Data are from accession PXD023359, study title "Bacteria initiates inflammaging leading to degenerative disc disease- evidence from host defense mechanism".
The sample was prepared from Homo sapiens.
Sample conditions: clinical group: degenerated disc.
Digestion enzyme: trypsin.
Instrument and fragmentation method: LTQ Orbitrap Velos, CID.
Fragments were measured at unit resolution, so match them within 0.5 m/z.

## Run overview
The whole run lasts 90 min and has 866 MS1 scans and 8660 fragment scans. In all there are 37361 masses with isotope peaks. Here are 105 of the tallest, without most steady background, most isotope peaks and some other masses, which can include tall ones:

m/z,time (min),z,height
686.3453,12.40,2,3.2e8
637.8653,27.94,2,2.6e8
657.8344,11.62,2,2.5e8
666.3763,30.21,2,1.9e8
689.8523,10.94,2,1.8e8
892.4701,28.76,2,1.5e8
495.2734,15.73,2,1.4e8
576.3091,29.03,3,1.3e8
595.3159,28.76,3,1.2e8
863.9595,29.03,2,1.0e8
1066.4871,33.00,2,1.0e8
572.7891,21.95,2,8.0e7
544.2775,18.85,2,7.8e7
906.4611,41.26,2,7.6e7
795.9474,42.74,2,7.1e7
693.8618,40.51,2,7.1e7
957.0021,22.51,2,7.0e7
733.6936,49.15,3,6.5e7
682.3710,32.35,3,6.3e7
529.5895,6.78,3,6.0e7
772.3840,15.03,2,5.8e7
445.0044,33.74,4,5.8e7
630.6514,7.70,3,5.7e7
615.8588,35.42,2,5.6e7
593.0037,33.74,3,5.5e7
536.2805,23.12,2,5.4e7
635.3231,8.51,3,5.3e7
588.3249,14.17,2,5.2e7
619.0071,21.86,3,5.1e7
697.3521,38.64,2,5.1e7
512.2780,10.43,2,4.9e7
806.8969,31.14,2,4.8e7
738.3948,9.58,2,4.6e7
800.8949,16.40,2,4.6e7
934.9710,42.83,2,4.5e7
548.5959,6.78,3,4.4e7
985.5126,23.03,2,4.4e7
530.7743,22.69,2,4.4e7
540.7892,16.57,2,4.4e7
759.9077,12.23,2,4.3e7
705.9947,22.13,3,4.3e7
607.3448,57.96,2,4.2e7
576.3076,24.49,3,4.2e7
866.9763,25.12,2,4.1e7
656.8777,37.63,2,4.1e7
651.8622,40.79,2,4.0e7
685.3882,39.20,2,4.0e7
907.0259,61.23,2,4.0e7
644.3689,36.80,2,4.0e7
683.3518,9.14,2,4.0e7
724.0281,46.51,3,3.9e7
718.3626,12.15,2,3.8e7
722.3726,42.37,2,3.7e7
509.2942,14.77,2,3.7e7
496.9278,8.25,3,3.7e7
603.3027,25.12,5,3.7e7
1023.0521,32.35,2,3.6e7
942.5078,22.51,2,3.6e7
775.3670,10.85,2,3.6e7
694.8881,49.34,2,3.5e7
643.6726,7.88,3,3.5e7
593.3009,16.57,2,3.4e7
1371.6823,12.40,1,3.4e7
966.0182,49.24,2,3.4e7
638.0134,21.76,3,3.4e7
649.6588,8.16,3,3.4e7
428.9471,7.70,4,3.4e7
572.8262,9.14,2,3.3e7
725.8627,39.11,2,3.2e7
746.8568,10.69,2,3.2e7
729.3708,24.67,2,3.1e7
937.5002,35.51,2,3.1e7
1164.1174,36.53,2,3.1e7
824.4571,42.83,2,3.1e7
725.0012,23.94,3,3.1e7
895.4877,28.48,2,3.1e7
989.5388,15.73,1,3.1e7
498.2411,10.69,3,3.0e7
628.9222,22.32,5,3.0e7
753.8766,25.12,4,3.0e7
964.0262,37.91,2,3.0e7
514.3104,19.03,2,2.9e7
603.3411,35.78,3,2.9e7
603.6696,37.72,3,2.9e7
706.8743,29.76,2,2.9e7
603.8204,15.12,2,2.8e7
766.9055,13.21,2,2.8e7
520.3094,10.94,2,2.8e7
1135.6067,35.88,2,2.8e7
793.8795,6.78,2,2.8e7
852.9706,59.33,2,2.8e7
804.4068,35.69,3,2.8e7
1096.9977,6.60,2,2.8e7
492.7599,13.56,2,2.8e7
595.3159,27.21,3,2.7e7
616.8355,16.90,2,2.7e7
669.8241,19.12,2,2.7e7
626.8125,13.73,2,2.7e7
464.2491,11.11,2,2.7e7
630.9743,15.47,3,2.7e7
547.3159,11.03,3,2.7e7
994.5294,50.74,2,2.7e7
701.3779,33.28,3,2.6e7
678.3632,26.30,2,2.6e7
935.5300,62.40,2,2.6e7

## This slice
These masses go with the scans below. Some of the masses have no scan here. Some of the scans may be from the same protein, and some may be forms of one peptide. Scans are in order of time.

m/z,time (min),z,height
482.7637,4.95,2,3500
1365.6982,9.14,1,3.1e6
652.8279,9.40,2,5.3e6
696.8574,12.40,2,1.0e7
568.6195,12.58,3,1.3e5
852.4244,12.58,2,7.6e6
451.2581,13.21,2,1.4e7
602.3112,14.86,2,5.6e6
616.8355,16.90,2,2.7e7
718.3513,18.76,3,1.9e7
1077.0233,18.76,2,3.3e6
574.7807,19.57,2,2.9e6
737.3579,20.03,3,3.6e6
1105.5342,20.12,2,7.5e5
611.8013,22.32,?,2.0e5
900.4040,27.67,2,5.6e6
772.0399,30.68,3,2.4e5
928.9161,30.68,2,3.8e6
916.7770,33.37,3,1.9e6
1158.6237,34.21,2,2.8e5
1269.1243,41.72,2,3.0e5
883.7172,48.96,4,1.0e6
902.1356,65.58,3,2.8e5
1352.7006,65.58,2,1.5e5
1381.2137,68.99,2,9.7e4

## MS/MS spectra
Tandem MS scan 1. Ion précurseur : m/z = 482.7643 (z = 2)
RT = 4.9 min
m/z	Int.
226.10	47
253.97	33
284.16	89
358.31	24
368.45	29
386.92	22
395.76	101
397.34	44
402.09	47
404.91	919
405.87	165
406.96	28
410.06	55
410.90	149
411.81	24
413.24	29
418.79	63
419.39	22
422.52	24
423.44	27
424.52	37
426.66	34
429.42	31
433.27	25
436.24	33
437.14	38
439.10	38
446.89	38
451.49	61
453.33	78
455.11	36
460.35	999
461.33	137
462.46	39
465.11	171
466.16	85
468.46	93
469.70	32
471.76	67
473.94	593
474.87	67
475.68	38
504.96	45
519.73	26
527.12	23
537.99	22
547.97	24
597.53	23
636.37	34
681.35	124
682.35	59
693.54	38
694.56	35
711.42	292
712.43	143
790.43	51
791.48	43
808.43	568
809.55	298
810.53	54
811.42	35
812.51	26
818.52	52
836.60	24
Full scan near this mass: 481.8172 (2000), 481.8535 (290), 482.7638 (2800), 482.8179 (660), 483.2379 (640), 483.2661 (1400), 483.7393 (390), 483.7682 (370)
Peak annotations:
- y(2), 284.16
- y(3), 413.24
- y(7), 711.42
- y(8), 808.43
- y(8)^2+, 404.91
- b(7), 681.35
- b(8), 818.52
- y(6)-H2O, 636.37
- y(8)-H2O^2+, 395.76
- a(2), 226.10
- a(5), 453.33
- parent-H2O^2+, 473.94
- b(7) 13C, 682.35
- y(7) 13C, 712.43
- y(8) 13C, 809.55
Best match: [+57.0215]-VPGGLAEHK [high]

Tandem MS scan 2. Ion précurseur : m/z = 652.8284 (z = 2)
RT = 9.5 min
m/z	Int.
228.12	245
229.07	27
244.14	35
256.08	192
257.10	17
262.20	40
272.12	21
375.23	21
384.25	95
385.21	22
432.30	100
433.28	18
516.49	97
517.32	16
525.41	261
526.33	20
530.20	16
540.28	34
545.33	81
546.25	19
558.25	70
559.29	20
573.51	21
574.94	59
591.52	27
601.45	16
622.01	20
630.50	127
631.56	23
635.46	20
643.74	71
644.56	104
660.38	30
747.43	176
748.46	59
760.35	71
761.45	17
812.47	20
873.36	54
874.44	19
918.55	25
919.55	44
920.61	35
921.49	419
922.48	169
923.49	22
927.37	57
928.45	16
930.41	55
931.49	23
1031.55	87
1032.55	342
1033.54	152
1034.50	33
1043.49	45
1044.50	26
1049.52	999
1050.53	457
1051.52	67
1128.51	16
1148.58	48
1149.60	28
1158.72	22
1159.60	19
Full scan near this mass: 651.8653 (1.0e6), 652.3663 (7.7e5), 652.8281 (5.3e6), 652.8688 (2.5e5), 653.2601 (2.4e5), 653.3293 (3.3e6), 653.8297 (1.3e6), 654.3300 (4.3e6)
Peak annotations:
- y(2), 262.20
- y(3), 375.23
- y(4), 432.30
- y(5), 545.33
- y(6), 660.38
- y(7), 747.43
- y(8), 921.49
- y(9), 1049.52
- y(9)^2+, 525.41
- y(10), 1148.58
- y(10)^2+, 574.94
- b(2), 256.08
- b(3), 384.25
- b(4), 558.25
- b(6), 760.35
- b(7), 873.36
- b(8), 930.41
- b(9), 1043.49
- y(2)-H2O, 244.14
- y(9)-H2O, 1031.55
- y(9)-NH3, 1032.55
- y(9)-H2O^2+, 516.49
- b(4)-H2O, 540.28
- a(2), 228.12
- b(3) 13C, 385.21
- y(4) 13C, 433.28
- y(5) 13C, 546.25
- b(4) 13C, 559.29
- y(7) 13C, 748.46
- b(6) 13C, 761.45
- b(7) 13C, 874.44
- y(8) 13C, 922.48
- b(8) 13C, 931.49
- y(9)-NH3 13C, 1033.54
- b(9) 13C, 1044.50
- y(9) 13C, 1050.53
- y(10) 13C, 1149.60
Best match: [+57.0215]-VVQC[+71.0371]SDLGLDK [moderate]

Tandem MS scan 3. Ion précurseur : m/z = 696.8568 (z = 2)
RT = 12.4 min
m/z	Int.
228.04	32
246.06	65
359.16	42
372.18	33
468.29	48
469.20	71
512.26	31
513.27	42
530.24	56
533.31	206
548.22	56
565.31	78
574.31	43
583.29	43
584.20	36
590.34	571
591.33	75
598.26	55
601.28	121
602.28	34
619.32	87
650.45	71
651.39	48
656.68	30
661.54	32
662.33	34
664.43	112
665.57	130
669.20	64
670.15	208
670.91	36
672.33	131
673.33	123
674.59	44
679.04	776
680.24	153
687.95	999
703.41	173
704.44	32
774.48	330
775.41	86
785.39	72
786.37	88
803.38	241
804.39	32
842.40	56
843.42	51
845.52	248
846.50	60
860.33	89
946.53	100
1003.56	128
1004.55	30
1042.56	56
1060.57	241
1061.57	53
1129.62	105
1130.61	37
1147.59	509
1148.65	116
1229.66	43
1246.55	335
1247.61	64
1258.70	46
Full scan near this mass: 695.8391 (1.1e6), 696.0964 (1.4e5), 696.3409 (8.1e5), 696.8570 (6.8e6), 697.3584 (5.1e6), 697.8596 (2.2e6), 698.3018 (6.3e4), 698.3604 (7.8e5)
Peak annotations:
- y(3), 359.16
- y(4), 533.31
- y(5), 590.34
- y(6), 703.41
- y(7), 774.48
- y(8), 845.52
- y(9), 946.53
- y(10), 1003.56
- y(11), 1060.57
- y(12), 1147.59
- y(12)^2+, 574.31
- b(2), 246.06
- b(6), 548.22
- b(7), 619.32
- b(9), 803.38
- b(10), 860.33
- b(13), 1246.55
- y(11)-H2O, 1042.56
- b(2)-H2O, 228.04
- b(4)-H2O, 372.18
- b(6)-H2O, 530.24
- b(7)-H2O, 601.28
- b(8)-H2O, 672.33
- b(9)-H2O, 785.39
- b(9)-NH3, 786.37
- b(10)-H2O, 842.40
- a(8), 662.33
- y(12)-H2O or b(12)-H2O, 1129.62
- parent-H2O^2+, 687.95
- b(7)-H2O 13C, 602.28
- y(6) 13C, 704.44
- y(7) 13C, 775.41
- b(9) 13C, 804.39
- y(8) 13C, 846.50
- y(10) 13C, 1004.55
- y(11) 13C, 1061.57
- y(12) 13C, 1148.65
- b(13) 13C, 1247.61
Best match: [+57.0215]-STSGGTAALGC[+71.0371]LVK [low]

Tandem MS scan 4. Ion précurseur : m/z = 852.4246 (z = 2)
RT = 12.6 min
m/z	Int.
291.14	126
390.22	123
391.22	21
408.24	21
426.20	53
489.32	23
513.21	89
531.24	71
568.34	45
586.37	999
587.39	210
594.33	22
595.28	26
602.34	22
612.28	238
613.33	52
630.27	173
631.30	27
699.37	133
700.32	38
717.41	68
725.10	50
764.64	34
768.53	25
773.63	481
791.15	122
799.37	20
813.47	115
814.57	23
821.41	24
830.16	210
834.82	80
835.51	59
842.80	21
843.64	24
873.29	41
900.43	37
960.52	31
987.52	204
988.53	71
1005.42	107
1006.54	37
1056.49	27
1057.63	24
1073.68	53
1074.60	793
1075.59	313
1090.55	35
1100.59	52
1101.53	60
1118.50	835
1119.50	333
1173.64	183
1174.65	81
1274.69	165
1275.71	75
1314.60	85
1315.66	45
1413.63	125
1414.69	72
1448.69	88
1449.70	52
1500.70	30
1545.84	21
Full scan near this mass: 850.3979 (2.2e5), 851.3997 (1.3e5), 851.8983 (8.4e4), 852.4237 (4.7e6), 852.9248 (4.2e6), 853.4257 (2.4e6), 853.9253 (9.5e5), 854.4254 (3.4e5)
Peak annotations:
- y(3), 291.14
- y(4), 390.22
- y(5), 489.32
- y(6), 586.37
- y(8), 813.47
- y(9), 987.52
- y(10), 1074.60
- y(11), 1173.64
- y(12), 1274.69
- y(13), 1448.69
- y(13)^2+, 725.10
- y(14), 1545.84
- y(14)^2+, 773.63
- b(4), 531.24
- b(5), 630.27
- b(6), 717.41
- b(8), 1005.42
- b(9), 1118.50
- b(11), 1314.60
- b(12), 1413.63
- b(13), 1500.70
- y(6)-H2O, 568.34
- y(10)-H2O, 1056.49
- b(4)-H2O, 513.21
- b(5)-H2O, 612.28
- b(7)-H2O, 873.29
- b(9)-H2O, 1100.59
- b(9)-NH3, 1101.53
- a(5), 602.34
- a(9), 1090.55
- y(7) or b(6)-H2O, 699.37
- y(4) 13C, 391.22
- y(6) 13C, 587.39
- b(5)-H2O 13C, 613.33
- b(5) 13C, 631.30
- y(8) 13C, 814.57
- y(9) 13C, 988.53
- b(8) 13C, 1006.54
- y(10) 13C, 1075.59
- b(9) 13C, 1119.50
- y(11) 13C, 1174.65
- y(12) 13C, 1275.71
- b(11) 13C, 1315.66
- b(12) 13C, 1414.69
- y(13) 13C, 1449.70
Best match: [+57.0215]-TPC[+71.0371]TVSC[+71.0371]NIPVVSGK [high]

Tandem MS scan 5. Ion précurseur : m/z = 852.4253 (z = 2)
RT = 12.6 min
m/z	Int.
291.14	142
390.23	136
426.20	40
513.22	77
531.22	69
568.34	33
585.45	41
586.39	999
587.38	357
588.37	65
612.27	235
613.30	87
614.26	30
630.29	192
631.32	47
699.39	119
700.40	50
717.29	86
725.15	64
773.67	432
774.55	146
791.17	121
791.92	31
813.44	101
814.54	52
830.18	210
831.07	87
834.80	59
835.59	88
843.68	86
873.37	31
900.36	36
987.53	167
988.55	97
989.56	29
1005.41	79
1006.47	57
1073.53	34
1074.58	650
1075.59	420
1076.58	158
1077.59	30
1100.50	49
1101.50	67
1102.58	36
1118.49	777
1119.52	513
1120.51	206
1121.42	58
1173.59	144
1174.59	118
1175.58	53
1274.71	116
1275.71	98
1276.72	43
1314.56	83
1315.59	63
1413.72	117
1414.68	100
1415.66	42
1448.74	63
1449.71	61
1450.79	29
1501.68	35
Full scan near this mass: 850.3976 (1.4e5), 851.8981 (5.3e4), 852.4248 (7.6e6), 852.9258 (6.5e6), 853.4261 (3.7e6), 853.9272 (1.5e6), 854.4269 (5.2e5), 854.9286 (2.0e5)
Same precursor as scan 4 and at about the same time. Shared peaks include scan 4's y(6), y(8), y(9), y(10), y(11), y(12), y(13) and y(14)^2+.
Peak annotations:
- y(3), 291.14
- y(4), 390.23
- y(6), 586.39
- y(7), 699.39
- y(8), 813.44
- y(9), 987.53
- y(10), 1074.58
- y(11), 1173.59
- y(12), 1274.71
- y(13), 1448.74
- y(14)^2+, 773.67
- b(4), 531.22
- b(5), 630.29
- b(6), 717.29
- b(8), 1005.41
- b(9), 1118.49
- b(11), 1314.56
- b(12), 1413.72
- y(6)-H2O, 568.34
- b(4)-H2O, 513.22
- b(5)-H2O, 612.27
- b(7)-H2O, 873.37
- b(9)-H2O, 1100.50
- b(9)-NH3, 1101.50
- parent-H2O^2+, 843.68
- y(6) 13C, 587.38
- b(5)-H2O 13C, 613.30
- b(5) 13C, 631.32
- y(7) 13C, 700.40
- y(8) 13C, 814.54
- y(9) 13C, 988.55
- b(8) 13C, 1006.47
- y(10) 13C, 1075.59
- b(9)-NH3 13C, 1102.58
- b(9) 13C, 1119.52
- y(11) 13C, 1174.59
- y(12) 13C, 1275.71
- b(11) 13C, 1315.59
- b(12) 13C, 1414.68
- y(13) 13C, 1449.71
Best match: [+57.0215]-TPC[+71.0371]TVSC[+71.0371]NIPVVSGK [high]

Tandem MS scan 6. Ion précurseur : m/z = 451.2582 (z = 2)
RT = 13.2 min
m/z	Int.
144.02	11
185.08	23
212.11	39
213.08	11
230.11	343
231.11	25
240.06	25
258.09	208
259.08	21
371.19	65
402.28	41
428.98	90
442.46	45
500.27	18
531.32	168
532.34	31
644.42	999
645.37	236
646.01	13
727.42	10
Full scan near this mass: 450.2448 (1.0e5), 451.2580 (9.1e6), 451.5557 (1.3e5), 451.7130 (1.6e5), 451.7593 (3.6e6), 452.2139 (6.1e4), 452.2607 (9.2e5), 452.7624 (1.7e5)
Peak annotations:
- y(3), 402.28
- y(4), 531.32
- y(5), 644.42
- b(2), 258.09
- b(3), 371.19
- b(4), 500.27
- b(6), 727.42
- b(2)-H2O, 240.06
- a(2), 230.11
- parent-H2O^2+, 442.46
- y(4) 13C, 532.34
- y(5) 13C, 645.37
Best match: [+57.0215]-SILENLR [moderate]

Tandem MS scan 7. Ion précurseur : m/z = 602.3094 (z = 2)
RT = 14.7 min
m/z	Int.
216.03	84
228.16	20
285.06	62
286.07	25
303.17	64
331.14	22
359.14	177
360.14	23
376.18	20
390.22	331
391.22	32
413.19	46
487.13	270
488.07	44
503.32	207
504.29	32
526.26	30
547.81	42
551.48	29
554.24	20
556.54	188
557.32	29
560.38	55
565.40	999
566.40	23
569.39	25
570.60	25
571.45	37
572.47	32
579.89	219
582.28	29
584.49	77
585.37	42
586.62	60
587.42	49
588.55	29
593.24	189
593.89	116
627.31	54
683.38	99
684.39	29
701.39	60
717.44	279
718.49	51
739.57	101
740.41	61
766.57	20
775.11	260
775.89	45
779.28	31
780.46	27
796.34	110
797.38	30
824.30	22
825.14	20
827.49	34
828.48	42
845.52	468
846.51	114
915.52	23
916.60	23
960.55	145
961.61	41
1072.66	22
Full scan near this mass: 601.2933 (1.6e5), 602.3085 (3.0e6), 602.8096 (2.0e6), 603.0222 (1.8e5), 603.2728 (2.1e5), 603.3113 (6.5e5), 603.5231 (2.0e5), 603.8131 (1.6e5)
Peak annotations:
- y(2), 303.17
- y(3), 390.22
- y(4), 503.32
- y(6), 717.44
- y(7), 845.52
- y(8), 960.55
- b(2), 359.14
- b(3), 487.13
- b(5), 701.39
- y(7)-H2O, 827.49
- y(7)-NH3, 828.48
- b(4)-H2O, 582.28
- b(5)-H2O, 683.38
- b(6)-H2O, 796.34
- a(1), 216.03
- a(2), 331.14
- parent-H2O^2+, 593.24
- b(2) 13C, 360.14
- y(3) 13C, 391.22
- b(3) 13C, 488.07
- y(4) 13C, 504.29
- y(6) 13C, 718.49
- y(7) 13C, 846.51
- y(8) 13C, 961.61
Best match: [+57.0215]-WDQLTLSQR [high]

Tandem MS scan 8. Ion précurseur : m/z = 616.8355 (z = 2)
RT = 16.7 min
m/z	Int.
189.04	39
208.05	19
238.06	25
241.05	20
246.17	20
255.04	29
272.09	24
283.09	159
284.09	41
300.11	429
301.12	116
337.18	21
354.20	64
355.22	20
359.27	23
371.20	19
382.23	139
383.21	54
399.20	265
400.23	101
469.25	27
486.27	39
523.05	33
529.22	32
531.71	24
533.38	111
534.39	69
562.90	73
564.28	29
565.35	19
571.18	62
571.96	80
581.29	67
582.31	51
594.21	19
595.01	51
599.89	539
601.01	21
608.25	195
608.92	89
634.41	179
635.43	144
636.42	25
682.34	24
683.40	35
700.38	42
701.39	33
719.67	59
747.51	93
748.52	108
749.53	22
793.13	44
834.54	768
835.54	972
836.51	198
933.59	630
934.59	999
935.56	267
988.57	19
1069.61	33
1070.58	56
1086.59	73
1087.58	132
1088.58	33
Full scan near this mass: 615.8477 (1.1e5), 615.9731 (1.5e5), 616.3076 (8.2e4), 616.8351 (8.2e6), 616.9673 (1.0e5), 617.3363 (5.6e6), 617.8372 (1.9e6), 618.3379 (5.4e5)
Peak annotations:
- y(2), 246.17
- y(3), 359.27
- y(4), 533.38
- y(5), 634.41
- y(6), 747.51
- y(7), 834.54
- y(8), 933.59
- b(2), 300.11
- b(3), 399.20
- b(4), 486.27
- b(6), 700.38
- b(9), 1086.59
- b(2)-NH3, 283.09
- b(3)-NH3, 382.23
- b(4)-NH3, 469.25
- b(5)-H2O, 581.29
- b(6)-H2O, 682.34
- b(6)-NH3, 683.40
- b(9)-NH3, 1069.61
- a(2), 272.09
- a(3), 371.20
- b(3) 13C, 400.23
Best match: [+57.0215]-NQVSLTC[+71.0371]LVK [very low]

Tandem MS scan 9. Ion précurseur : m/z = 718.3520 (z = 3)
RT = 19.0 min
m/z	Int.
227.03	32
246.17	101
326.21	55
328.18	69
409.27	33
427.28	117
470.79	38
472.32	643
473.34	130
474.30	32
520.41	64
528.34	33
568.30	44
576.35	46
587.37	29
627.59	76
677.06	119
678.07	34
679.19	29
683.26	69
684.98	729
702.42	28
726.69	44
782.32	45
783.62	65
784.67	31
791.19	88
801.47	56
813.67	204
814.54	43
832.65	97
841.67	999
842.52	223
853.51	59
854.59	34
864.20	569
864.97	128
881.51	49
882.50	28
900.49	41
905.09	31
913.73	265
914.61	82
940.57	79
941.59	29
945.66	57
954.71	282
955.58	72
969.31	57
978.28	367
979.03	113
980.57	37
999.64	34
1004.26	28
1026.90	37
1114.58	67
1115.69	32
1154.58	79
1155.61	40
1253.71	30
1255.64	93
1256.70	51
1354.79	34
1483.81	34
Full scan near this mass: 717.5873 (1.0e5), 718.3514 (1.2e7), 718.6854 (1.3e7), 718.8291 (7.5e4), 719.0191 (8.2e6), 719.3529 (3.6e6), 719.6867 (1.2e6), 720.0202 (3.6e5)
Peak annotations:
- y(2), 246.17
- y(4), 472.32
- y(5), 587.37
- y(7), 853.51
- y(8), 940.57
- y(8)^2+, 470.79
- y(9)^2+, 520.41
- y(10), 1154.58
- y(11), 1253.71
- y(11)^2+, 627.59
- y(12)^2+, 677.06
- y(14)^2+, 813.67
- y(15)^2+, 864.20
- y(16)^2+, 913.73
- y(17)^2+, 978.28
- y(18)^3+, 684.98
- b(3), 328.18
- b(4), 427.28
- b(5), 528.34
- b(6), 702.42
- b(7), 801.47
- b(8), 900.49
- b(9), 999.64
- b(10), 1114.58
- b(15)^2+, 841.67
- b(17)^2+, 954.71
- b(18)^2+, 1004.26
- b(4)-H2O, 409.27
- b(15)-H2O^2+, 832.65
- y(4) 13C, 473.34
- y(7) 13C, 854.59
- y(8) 13C, 941.59
- b(10) 13C, 1115.69
- y(10) 13C, 1155.61
Best match: TPEVTC[+71.0371]VVVDVSHEDPEVK [very high]

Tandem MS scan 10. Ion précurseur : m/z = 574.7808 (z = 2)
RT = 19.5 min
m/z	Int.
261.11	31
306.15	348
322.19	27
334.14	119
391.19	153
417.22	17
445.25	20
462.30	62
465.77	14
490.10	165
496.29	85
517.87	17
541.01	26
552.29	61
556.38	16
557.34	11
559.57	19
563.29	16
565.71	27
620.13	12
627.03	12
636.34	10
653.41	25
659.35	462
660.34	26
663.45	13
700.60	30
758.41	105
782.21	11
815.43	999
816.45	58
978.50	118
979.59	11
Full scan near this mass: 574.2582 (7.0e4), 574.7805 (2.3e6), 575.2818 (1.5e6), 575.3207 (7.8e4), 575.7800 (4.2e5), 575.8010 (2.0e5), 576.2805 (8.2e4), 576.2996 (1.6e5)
Peak annotations:
- y(2), 322.19
- y(3), 496.29
- y(4), 659.35
- y(5), 758.41
- y(6), 815.43
- y(7), 978.50
- y(7)^2+, 490.10
- b(2), 334.14
- b(3), 391.19
- b(5), 653.41
- a(2), 306.15
- a(4), 462.30
- parent-H2O^2+, 565.71
- y(4) 13C, 660.34
- y(6) 13C, 816.45
- y(7) 13C, 979.59
Best match: [+57.0215]-LYGVYC[+71.0371]FR [moderate]

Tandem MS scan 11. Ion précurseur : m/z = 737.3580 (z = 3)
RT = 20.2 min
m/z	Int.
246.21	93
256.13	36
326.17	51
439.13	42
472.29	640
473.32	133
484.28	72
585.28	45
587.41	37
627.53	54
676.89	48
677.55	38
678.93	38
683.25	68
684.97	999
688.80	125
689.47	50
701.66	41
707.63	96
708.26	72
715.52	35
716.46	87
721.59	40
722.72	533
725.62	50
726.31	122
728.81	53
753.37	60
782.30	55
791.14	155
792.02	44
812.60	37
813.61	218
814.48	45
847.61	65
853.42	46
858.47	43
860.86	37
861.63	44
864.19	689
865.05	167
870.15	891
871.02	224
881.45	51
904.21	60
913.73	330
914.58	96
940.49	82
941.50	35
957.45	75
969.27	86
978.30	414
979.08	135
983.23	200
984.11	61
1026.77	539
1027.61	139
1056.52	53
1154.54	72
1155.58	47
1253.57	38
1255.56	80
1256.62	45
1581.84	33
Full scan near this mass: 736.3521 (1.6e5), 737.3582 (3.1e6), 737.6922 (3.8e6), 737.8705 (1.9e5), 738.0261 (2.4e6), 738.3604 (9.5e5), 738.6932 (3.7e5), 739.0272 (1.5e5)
Compared with scan 9, this peptide measures about 57.02 Da heavier. Shared peaks include that scan's y(10), y(11), y(12)^2+, y(14)^2+, y(15)^2+, y(16)^2+, y(17)^2+ and y(18)^3+. Moved by the same mass: that scan's b(4) to 484.28, b(5) to 585.28, b(7) to 858.47, b(8) to 957.45, b(9) to 1056.52.
Peak annotations:
- y(2), 246.21
- y(4), 472.29
- y(5), 587.41
- y(6), 716.46
- y(7), 853.42
- y(8), 940.49
- y(10), 1154.54
- y(11), 1253.57
- y(12)^2+, 676.89
- y(13)^2+, 726.31
- y(14)^2+, 813.61
- y(15)^2+, 864.19
- y(16)^2+, 913.73
- y(17)^2+, 978.30
- y(18)^2+, 1026.77
- y(18)^3+, 684.97
- b(2), 256.13
- b(4), 484.28
- b(5), 585.28
- b(7), 858.47
- b(8), 957.45
- b(9), 1056.52
- b(14)^2+, 812.60
- b(15)^2+, 870.15
- b(17)^2+, 983.23
- y(17)-H2O^2+, 969.27
- y(4) 13C, 473.32
- y(8) 13C, 941.50
- y(10) 13C, 1155.58
Best match: [+57.0215]-TPEVTC[+71.0371]VVVDVSHEDPEVK [moderate]

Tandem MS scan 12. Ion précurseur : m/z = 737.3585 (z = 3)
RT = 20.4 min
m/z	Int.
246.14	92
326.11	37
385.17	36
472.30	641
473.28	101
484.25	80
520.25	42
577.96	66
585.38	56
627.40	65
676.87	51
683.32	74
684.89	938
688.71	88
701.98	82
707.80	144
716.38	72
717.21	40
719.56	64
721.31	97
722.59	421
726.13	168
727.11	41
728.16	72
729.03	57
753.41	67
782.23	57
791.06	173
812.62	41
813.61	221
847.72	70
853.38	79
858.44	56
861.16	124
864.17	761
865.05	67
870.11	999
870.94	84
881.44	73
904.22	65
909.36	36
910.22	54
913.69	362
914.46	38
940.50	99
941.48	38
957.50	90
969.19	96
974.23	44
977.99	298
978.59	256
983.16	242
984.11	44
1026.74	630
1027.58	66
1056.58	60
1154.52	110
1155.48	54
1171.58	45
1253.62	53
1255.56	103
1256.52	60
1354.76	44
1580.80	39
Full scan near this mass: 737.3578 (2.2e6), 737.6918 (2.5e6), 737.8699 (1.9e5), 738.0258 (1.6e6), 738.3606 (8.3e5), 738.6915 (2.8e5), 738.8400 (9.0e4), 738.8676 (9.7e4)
Relative to scan 9, this peptide measures about 57.02 Da heavier. The peaks in common include that scan's y(10), y(11), y(12)^2+, y(14)^2+, y(15)^2+, y(16)^2+, y(17)^2+ and y(18)^3+. Moved by the same mass: that scan's b(3) to 385.17, b(4) to 484.25, b(5) to 585.38, b(7) to 858.44, b(8) to 957.50.
Peak annotations:
- y(2), 246.14
- y(4), 472.30
- y(6), 716.38
- y(7), 853.38
- y(8), 940.50
- y(10), 1154.52
- y(11), 1253.62
- y(12)^2+, 676.87
- y(13)^2+, 726.13
- y(14)^2+, 813.61
- y(15)^2+, 864.17
- y(16)^2+, 913.69
- y(17)^2+, 977.99
- y(18)^2+, 1026.74
- y(18)^3+, 684.89
- b(3), 385.17
- b(4), 484.25
- b(5), 585.38
- b(7), 858.44
- b(8), 957.50
- b(9), 1056.58
- b(10), 1171.58
- b(14)^2+, 812.62
- b(15)^2+, 870.11
- b(17)^2+, 983.16
- y(17)-H2O^2+, 969.19
- b(15)-H2O^2+, 861.16
- y(4) 13C, 473.28
- y(6) 13C, 717.21
- y(8) 13C, 941.48
- y(10) 13C, 1155.48
Best match: [+57.0215]-TPEVTC[+71.0371]VVVDVSHEDPEVK [high]

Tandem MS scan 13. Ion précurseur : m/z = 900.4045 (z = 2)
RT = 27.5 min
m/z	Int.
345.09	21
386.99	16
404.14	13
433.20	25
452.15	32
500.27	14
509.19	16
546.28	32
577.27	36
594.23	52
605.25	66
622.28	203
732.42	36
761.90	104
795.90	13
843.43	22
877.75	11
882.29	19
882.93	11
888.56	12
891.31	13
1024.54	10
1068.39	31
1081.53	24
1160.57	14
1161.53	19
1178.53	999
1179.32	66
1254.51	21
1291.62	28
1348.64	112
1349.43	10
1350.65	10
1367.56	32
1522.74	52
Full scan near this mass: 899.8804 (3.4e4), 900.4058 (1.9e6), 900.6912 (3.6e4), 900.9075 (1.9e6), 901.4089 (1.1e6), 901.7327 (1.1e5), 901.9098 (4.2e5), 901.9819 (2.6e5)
Peak annotations:
- y(4), 433.20
- y(5), 546.28
- y(6), 732.42
- y(9), 1081.53
- y(10), 1178.53
- y(11), 1291.62
- y(12), 1348.64
- y(13), 1522.74
- y(13)^2+, 761.90
- y(14)^2+, 843.43
- b(3), 452.15
- b(4), 509.19
- b(5), 622.28
- b(9), 1068.39
- b(10), 1254.51
- b(11), 1367.56
- y(10)-H2O, 1160.57
- y(10)-NH3, 1161.53
- b(5)-NH3, 605.25
- a(5), 594.23
Best match: NYC[+71.0371]GLPGEYWLGNDK [very high]

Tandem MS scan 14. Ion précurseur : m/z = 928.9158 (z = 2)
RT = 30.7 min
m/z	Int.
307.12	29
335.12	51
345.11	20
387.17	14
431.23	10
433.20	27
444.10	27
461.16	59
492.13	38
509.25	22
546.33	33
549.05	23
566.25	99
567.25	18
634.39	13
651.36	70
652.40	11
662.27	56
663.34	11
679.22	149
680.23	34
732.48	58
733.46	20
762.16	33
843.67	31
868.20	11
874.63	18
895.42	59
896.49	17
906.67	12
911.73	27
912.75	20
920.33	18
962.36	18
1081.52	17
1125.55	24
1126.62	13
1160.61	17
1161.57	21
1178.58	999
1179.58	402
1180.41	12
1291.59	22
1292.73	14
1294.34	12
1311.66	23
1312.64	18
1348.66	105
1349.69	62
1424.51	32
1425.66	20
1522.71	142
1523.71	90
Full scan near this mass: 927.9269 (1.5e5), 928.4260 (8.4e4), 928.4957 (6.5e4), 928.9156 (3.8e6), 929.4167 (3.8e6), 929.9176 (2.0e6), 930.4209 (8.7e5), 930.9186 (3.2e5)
Compared with scan 13, the neutral mass is about 57.02 Da heavier. Shared peaks include scan 13's y(4), y(5), y(6), y(10), y(11), y(12), y(13) and y(14)^2+. Moved by the same mass: that scan's b(3) to 509.25, b(4) to 566.25, b(5) to 679.22, b(9) to 1125.55, b(10) to 1311.66.
Peak annotations:
- y(4), 433.20
- y(5), 546.33
- y(6), 732.48
- y(7), 895.42
- y(10), 1178.58
- y(11), 1291.59
- y(12), 1348.66
- y(13), 1522.71
- y(14)^2+, 843.67
- b(2), 335.12
- b(3), 509.25
- b(4), 566.25
- b(5), 679.22
- b(9), 1125.55
- b(10), 1311.66
- b(11), 1424.51
- y(10)-NH3, 1161.57
- b(3)-NH3, 492.13
- b(4)-NH3, 549.05
- b(5)-NH3, 662.27
- a(2), 307.12
- a(5), 651.36
- b(4) 13C, 567.25
- b(5)-NH3 13C, 663.34
- b(5) 13C, 680.23
- y(6) 13C, 733.46
- y(7) 13C, 896.49
- b(9) 13C, 1126.62
- y(10) 13C, 1179.58
- y(11) 13C, 1292.73
- b(10) 13C, 1312.64
- y(12) 13C, 1349.69
- b(11) 13C, 1425.66
- y(13) 13C, 1523.71
Best match: [+57.0215]-NYC[+71.0371]GLPGEYWLGNDK [moderate]

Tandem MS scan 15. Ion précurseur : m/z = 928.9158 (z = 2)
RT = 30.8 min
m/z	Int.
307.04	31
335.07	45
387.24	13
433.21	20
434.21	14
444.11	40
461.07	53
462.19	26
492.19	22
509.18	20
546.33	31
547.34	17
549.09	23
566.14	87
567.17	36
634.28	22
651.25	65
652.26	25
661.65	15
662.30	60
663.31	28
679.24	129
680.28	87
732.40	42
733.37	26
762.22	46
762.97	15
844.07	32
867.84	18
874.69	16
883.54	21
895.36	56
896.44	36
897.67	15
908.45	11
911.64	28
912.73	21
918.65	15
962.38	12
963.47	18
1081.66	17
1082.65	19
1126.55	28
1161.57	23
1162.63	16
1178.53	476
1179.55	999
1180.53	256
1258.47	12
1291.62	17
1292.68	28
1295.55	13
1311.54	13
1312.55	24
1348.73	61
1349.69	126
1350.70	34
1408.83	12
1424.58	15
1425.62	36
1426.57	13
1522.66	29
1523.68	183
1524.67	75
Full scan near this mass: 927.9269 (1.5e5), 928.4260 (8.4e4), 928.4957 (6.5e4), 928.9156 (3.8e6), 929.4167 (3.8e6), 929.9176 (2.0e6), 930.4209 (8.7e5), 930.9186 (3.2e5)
Relative to scan 13, the neutral mass is about 57.02 Da heavier. Recurring here: scan 13's y(4), y(5), y(6), y(10), y(12) and y(13). Shifted by that mass: that scan's b(3) to 509.18, b(4) to 566.14, b(5) to 679.24, b(10) to 1311.54, b(11) to 1424.58.
Peak annotations:
- y(4), 433.21
- y(5), 546.33
- y(6), 732.40
- y(7), 895.36
- y(10), 1178.53
- y(12), 1348.73
- y(13), 1522.66
- b(2), 335.07
- b(3), 509.18
- b(4), 566.14
- b(5), 679.24
- b(8), 962.38
- b(10), 1311.54
- b(11), 1424.58
- y(10)-NH3, 1161.57
- b(3)-NH3, 492.19
- b(4)-NH3, 549.09
- b(5)-NH3, 662.30
- a(2), 307.04
- a(5), 651.25
- b(4) 13C, 567.17
- b(5)-NH3 13C, 663.31
- y(6) 13C, 733.37
- y(7) 13C, 896.44
- y(10)-NH3 13C, 1162.63
Best match: [+57.0215]-NYC[+71.0371]GLPGEYWLGNDK [moderate]

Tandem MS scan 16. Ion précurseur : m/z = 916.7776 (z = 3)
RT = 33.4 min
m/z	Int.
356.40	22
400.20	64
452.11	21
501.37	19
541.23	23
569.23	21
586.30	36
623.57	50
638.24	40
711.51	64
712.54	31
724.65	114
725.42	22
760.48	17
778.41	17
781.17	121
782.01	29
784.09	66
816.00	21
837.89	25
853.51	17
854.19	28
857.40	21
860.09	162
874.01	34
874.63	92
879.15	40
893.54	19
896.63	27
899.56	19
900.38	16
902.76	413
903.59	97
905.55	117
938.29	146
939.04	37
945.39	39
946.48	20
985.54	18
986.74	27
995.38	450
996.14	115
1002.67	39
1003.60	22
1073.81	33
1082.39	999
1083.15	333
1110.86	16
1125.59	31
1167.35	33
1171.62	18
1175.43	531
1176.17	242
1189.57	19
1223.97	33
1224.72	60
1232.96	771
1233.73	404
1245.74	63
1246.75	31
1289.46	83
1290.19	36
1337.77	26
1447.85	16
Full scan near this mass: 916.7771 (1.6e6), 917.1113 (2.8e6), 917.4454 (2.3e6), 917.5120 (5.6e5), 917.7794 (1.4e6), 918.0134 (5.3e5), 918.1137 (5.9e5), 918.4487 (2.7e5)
Peak annotations:
- y(4), 501.37
- y(6), 711.51
- y(6)^2+, 356.40
- y(7), 874.63
- y(8), 1002.67
- y(11), 1245.74
- y(11)^2+, 623.57
- y(13), 1447.85
- y(13)^2+, 724.65
- y(16)^2+, 902.76
- y(18)^2+, 995.38
- y(19)^2+, 1082.39
- y(21)^2+, 1232.96
- y(22)^2+, 1289.46
- y(22)^3+, 860.09
- b(5), 586.30
- b(8), 945.39
- y(14)^2+ or b(14)^2+, 781.17
- y(17)^2+ or b(17)^2+, 938.29
- y(20)^2+ or b(21)^2+, 1175.43
- y(6) 13C, 712.54
- b(8) 13C, 946.48
- y(8) 13C, 1003.60
- y(11) 13C, 1246.75
Best match: [+57.0215]-GGLDWC[+71.0371]NAGWLSDGSVQYPITKPR [moderate]

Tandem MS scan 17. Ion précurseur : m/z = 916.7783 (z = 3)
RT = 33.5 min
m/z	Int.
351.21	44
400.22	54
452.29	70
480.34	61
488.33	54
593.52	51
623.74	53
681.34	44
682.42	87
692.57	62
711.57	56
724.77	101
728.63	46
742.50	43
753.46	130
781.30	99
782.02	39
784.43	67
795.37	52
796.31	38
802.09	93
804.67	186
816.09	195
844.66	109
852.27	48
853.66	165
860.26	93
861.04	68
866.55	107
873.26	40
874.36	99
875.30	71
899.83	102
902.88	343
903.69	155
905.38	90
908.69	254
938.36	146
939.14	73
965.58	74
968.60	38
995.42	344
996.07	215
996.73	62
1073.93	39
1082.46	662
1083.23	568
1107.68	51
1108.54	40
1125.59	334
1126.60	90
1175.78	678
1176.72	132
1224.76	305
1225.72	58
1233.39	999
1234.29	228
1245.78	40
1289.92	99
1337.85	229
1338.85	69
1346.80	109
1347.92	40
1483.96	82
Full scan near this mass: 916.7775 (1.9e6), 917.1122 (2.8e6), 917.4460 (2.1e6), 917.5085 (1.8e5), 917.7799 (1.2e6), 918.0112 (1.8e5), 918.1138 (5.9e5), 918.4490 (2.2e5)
Peak annotations:
- y(6), 711.57
- y(11), 1245.78
- y(13)^2+, 724.77
- y(16)^2+, 902.88
- y(18)^2+, 995.42
- y(19)^2+, 1082.46
- y(14)^2+ or b(14)^2+, 781.30
- y(17)^2+ or b(17)^2+, 938.36
Best match: [+57.0215]-GGLDWC[+71.0371]NAGWLSDGSVQYPITKPR [very low]

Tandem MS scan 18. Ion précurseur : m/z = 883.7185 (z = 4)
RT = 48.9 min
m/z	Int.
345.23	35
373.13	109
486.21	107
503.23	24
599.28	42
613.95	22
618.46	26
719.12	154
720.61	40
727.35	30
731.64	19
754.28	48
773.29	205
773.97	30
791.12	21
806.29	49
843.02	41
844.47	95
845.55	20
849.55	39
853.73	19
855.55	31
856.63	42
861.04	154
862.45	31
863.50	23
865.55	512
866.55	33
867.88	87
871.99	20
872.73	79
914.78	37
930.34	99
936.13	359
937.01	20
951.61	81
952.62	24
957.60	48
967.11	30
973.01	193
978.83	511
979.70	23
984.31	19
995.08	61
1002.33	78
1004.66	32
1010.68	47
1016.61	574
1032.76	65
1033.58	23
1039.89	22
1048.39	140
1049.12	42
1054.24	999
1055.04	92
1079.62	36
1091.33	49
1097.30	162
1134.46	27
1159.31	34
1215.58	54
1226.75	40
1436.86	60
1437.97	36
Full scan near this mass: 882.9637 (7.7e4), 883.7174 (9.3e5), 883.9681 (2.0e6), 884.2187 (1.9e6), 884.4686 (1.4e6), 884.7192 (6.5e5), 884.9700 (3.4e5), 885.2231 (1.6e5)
Peak annotations:
- y(4), 503.23
- y(5), 618.46
- y(8), 951.61
- y(9), 1079.62
- y(10), 1226.75
- y(10)^2+, 613.95
- y(12), 1436.86
- y(12)^2+, 719.12
- y(20)^2+, 1159.31
- y(20)^3+, 773.29
- y(22)^3+, 844.47
- y(24)^3+, 936.13
- y(25)^3+, 978.83
- y(26)^3+, 1016.61
- y(27)^3+, 1054.24
- b(2), 373.13
- b(3), 486.21
- b(4), 599.28
- b(5), 727.35
- b(6), 855.55
- b(9), 1215.58
- b(18)^2+, 1097.30
- a(2), 345.23
- y(8) 13C, 952.62
- y(12) 13C, 1437.97
Best match: [+57.0215]-WELLQQM[+15.9949]NVGTRPINLEPIFQGYIDSLKR [moderate]

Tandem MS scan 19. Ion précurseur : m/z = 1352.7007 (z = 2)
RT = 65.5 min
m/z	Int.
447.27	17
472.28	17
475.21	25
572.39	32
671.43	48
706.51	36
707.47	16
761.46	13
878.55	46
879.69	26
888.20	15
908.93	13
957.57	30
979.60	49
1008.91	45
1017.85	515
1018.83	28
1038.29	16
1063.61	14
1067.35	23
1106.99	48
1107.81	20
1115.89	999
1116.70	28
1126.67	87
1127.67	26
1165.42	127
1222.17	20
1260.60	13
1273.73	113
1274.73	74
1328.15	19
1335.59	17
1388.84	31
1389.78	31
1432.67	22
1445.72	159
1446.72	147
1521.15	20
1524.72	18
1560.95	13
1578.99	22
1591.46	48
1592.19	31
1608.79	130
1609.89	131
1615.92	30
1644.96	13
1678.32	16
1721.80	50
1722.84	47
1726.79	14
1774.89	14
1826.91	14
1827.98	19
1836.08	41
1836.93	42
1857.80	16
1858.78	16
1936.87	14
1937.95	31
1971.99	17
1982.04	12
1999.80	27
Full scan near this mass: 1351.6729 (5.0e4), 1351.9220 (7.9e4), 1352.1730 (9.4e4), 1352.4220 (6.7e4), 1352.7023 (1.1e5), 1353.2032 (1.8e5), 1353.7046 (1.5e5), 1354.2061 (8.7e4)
Peak annotations:
- y(6), 706.51
- y(8), 878.55
- y(9), 979.60
- y(10), 1126.67
- y(11), 1273.73
- y(12), 1388.84
- y(13), 1445.72
- y(14), 1608.79
- y(15), 1721.80
- y(16), 1836.08
- y(18)^2+, 1017.85
- y(19)^2+, 1067.35
- y(20)^2+, 1115.89
- y(21)^2+, 1165.42
- b(4), 475.21
- b(5), 572.39
- b(6), 671.43
- b(14), 1578.99
- b(16), 1826.91
- y(6) 13C, 707.47
- y(8) 13C, 879.69
- y(10) 13C, 1127.67
- y(11) 13C, 1274.73
- y(12) 13C, 1389.78
- y(13) 13C, 1446.72
- y(14) 13C, 1609.89
- y(15) 13C, 1722.84
- b(16) 13C, 1827.98
- y(16) 13C, 1836.93
Best match: FDLVPVPTNLYGDFFTGDAYVILK [very high]

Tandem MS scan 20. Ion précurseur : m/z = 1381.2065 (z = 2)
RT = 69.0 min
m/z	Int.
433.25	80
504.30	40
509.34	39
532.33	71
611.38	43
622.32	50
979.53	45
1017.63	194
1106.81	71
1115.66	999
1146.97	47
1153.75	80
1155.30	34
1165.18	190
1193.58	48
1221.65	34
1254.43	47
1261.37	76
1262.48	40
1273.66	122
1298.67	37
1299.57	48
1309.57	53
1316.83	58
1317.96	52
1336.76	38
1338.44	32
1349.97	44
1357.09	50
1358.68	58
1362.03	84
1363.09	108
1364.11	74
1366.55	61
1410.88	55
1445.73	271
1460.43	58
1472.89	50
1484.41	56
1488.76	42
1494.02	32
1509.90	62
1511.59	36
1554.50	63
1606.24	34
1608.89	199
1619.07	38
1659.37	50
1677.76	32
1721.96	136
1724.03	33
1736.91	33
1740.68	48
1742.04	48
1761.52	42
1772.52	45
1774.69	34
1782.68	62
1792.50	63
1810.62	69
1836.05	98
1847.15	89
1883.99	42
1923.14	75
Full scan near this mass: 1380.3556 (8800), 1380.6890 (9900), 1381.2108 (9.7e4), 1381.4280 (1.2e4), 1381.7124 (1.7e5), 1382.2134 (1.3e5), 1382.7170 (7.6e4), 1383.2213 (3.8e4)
Peak annotations:
- y(9), 979.53
- y(11), 1273.66
- y(13), 1445.73
- y(14), 1608.89
- y(15), 1721.96
- y(16), 1836.05
- y(18)^2+, 1017.63
- y(20)^2+, 1115.66
- y(21)^2+, 1165.18
- b(3), 433.25
- b(4), 532.33
- b(10), 1153.75
- b(11), 1316.83
- b(13), 1488.76
- b(16), 1883.99
- b(5)-H2O, 611.38
- b(11)-H2O, 1298.67
- b(11)-NH3, 1299.57
- b(17)-H2O, 1923.14
- a(4), 504.30
- b(11) 13C, 1317.96
Best match: [+57.0215]-FDLVPVPTNLYGDFFTGDAYVILK [low]

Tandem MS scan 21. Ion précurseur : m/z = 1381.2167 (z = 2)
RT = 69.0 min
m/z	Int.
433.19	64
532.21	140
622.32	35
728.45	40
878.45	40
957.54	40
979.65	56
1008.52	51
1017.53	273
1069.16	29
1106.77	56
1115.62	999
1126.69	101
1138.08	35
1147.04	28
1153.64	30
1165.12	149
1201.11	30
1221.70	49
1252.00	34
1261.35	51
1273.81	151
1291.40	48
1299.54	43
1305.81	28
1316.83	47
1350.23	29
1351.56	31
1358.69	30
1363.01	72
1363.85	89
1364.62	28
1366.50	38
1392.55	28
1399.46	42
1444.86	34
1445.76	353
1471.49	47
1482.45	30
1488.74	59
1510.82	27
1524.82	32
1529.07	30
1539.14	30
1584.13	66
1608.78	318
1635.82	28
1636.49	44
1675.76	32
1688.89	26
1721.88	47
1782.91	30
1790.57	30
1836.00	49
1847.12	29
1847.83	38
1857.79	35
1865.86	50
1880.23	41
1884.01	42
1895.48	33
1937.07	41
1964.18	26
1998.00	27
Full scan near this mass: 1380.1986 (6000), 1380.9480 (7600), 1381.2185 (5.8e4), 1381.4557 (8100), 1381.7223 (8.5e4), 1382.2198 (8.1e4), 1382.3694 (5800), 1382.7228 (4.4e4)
Compared with scan 19, this peptide measures about 57.03 Da heavier. The peaks in common include that scan's y(11), y(13), y(14), y(15), y(16), y(18)^2+, y(20)^2+ and y(21)^2+. Moved by the same mass: scan 19's b(4) to 532.21, b(6) to 728.45, b(14) to 1635.82, b(16) to 1884.01.
Peak annotations:
- y(8), 878.45
- y(9), 979.65
- y(10), 1126.69
- y(11), 1273.81
- y(13), 1445.76
- y(14), 1608.78
- y(15), 1721.88
- y(16), 1836.00
- y(17), 1937.07
- y(18)^2+, 1017.53
- y(20)^2+, 1115.62
- y(21)^2+, 1165.12
- y(22)^2+, 1221.70
- b(3), 433.19
- b(4), 532.21
- b(6), 728.45
- b(10), 1153.64
- b(11), 1316.83
- b(13), 1488.74
- b(14), 1635.82
- b(15), 1782.91
- b(16), 1884.01
- b(16)-H2O, 1865.86
Best match: [+57.0215]-FDLVPVPTNLYGDFFTGDAYVILK [moderate]

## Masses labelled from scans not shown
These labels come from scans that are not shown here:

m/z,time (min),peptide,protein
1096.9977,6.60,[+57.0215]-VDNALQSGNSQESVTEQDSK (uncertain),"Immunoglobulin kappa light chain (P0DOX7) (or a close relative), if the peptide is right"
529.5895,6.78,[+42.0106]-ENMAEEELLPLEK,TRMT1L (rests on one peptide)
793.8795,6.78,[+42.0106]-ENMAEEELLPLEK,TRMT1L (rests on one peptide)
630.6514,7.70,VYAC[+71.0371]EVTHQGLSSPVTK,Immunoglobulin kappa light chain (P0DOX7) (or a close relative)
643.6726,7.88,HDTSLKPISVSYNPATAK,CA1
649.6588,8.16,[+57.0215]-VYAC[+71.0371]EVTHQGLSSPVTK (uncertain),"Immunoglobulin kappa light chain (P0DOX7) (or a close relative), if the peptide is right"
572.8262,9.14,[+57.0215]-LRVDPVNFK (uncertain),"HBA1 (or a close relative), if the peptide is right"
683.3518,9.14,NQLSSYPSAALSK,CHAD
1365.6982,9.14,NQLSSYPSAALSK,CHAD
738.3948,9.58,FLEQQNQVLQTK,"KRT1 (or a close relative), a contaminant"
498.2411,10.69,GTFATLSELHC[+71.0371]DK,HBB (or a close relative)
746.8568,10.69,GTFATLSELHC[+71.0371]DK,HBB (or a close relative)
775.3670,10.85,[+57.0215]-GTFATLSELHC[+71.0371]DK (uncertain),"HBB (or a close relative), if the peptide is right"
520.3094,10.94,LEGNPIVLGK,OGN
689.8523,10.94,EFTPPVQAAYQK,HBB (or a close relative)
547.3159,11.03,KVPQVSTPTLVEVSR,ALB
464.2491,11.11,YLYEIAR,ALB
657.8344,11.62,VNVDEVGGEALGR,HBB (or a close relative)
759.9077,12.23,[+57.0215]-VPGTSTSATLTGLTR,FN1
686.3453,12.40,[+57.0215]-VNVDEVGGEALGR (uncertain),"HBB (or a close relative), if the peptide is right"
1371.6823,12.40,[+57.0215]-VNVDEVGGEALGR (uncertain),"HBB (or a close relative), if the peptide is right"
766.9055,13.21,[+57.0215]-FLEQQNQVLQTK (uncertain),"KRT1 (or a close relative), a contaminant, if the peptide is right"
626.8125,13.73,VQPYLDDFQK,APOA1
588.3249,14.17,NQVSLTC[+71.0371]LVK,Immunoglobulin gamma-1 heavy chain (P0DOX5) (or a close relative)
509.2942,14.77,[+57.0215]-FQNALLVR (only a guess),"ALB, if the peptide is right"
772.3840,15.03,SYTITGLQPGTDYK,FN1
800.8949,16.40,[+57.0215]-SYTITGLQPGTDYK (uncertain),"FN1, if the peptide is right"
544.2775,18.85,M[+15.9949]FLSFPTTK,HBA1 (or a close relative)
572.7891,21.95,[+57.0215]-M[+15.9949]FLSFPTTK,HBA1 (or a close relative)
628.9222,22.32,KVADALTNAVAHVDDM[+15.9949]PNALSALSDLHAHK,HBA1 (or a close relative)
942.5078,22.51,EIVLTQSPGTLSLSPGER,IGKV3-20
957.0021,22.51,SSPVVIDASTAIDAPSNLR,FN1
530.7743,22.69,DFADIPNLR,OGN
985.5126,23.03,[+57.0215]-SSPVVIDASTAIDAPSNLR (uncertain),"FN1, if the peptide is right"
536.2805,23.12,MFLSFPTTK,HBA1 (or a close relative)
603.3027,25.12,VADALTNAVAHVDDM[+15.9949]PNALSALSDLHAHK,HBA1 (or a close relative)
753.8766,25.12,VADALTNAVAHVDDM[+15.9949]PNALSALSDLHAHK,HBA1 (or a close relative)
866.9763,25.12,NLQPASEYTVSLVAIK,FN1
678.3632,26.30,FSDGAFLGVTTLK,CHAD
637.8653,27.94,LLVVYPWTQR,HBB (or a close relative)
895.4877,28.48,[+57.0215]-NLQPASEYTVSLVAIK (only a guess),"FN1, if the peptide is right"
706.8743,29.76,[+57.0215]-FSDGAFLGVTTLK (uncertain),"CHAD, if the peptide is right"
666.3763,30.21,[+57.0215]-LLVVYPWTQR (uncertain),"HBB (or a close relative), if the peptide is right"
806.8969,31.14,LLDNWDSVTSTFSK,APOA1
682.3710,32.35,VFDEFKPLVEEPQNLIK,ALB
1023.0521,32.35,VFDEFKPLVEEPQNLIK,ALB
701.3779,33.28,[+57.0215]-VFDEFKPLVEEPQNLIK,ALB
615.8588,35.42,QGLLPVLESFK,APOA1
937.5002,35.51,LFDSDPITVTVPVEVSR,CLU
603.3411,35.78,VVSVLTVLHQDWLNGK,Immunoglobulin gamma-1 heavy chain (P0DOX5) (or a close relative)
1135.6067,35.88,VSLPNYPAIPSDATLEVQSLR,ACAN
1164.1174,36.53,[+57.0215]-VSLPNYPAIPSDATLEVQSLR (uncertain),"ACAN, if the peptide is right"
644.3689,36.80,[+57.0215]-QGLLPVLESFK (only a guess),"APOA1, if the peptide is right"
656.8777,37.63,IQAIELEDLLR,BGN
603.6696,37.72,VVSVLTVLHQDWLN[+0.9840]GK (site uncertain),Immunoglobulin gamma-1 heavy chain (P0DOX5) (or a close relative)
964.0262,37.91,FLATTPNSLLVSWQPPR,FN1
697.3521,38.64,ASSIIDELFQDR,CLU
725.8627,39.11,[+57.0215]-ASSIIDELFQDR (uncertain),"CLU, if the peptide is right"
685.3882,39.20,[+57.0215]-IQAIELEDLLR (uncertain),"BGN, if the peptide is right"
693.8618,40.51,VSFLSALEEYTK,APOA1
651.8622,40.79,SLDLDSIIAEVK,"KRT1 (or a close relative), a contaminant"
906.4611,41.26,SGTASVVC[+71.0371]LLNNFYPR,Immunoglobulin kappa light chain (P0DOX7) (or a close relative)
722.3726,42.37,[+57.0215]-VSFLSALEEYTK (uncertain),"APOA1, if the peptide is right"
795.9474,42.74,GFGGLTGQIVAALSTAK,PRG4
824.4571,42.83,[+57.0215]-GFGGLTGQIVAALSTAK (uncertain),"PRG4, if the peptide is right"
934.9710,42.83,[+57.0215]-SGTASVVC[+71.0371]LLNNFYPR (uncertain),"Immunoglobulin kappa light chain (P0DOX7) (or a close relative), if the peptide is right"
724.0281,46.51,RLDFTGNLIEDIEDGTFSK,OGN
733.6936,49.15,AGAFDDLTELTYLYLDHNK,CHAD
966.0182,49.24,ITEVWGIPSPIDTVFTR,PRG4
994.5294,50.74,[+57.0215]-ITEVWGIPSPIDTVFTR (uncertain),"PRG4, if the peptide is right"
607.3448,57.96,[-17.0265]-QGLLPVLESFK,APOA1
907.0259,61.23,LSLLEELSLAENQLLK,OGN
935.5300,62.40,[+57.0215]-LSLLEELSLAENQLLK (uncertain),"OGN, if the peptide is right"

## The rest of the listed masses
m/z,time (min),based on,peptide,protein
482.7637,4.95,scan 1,[+57.0215]-VPGGLAEHK,DCN
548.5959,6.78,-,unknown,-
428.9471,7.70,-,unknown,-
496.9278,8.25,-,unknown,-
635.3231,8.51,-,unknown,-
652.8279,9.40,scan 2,[+57.0215]-VVQC[+71.0371]SDLGLDK (uncertain),"DCN, if the peptide is right"
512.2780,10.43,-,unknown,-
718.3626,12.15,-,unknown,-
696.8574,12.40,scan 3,[+57.0215]-STSGGTAALGC[+71.0371]LVK (only a guess),"Immunoglobulin gamma-1 heavy chain (P0DOX5) (or a close relative), if the peptide is right"
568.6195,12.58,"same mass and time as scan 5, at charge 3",[+57.0215]-TPC[+71.0371]TVSC[+71.0371]NIPVVSGK,FGB
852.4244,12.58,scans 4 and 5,[+57.0215]-TPC[+71.0371]TVSC[+71.0371]NIPVVSGK,FGB
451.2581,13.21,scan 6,[+57.0215]-SILENLR (uncertain),"FGB, if the peptide is right"
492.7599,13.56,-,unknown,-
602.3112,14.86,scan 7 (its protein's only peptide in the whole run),[+57.0215]-WDQLTLSQR,TIMP3 (rests on one peptide)
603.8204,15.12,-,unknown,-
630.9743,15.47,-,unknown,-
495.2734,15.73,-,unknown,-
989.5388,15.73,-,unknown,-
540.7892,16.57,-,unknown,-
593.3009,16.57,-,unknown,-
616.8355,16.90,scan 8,[+57.0215]-NQVSLTC[+71.0371]LVK (only a guess),"Immunoglobulin gamma-1 heavy chain (P0DOX5) (or a close relative), if the peptide is right"
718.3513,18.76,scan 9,TPEVTC[+71.0371]VVVDVSHEDPEVK,Immunoglobulin gamma-1 heavy chain (P0DOX5) (or a close relative)
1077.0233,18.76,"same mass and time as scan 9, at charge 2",TPEVTC[+71.0371]VVVDVSHEDPEVK,Immunoglobulin gamma-1 heavy chain (P0DOX5) (or a close relative)
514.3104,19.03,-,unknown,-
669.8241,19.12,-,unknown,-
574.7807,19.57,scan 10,[+57.0215]-LYGVYC[+71.0371]FR (uncertain),"HAPLN1, if the peptide is right"
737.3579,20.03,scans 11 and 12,[+57.0215]-TPEVTC[+71.0371]VVVDVSHEDPEVK,Immunoglobulin gamma-1 heavy chain (P0DOX5) (or a close relative)
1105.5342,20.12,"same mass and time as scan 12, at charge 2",[+57.0215]-TPEVTC[+71.0371]VVVDVSHEDPEVK,Immunoglobulin gamma-1 heavy chain (P0DOX5) (or a close relative)
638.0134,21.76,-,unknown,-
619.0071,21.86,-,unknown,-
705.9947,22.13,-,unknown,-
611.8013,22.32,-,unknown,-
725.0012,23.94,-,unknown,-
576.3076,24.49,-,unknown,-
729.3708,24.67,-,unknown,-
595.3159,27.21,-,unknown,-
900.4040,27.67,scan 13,NYC[+71.0371]GLPGEYWLGNDK,FGB
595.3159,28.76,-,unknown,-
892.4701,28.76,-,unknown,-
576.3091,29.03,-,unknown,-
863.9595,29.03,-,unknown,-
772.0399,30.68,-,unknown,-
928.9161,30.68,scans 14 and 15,[+57.0215]-NYC[+71.0371]GLPGEYWLGNDK (uncertain),"FGB, if the peptide is right"
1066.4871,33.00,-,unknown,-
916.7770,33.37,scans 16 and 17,[+57.0215]-GGLDWC[+71.0371]NAGWLSDGSVQYPITKPR (uncertain),"HAPLN1, if the peptide is right"
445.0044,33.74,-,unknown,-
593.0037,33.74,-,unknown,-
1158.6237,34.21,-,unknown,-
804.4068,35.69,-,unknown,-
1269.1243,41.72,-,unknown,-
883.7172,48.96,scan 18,[+57.0215]-WELLQQM[+15.9949]NVGTRPINLEPIFQGYIDSLKR (uncertain),"KRT2 (or a close relative), a contaminant, if the peptide is right"
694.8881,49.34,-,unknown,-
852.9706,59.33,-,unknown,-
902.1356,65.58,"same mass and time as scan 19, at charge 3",FDLVPVPTNLYGDFFTGDAYVILK,GSN
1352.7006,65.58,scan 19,FDLVPVPTNLYGDFFTGDAYVILK,GSN
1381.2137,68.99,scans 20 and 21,[+57.0215]-FDLVPVPTNLYGDFFTGDAYVILK (uncertain),"GSN, if the peptide is right"

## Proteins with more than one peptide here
- Scans 4, 5 and 13: 2 peptides of Fibrinogen beta chain (FGB, P02675). These scans cover residues 225-239 and 314-328 of its 491 residues. Scans 6, 14 and 15 may belong here too.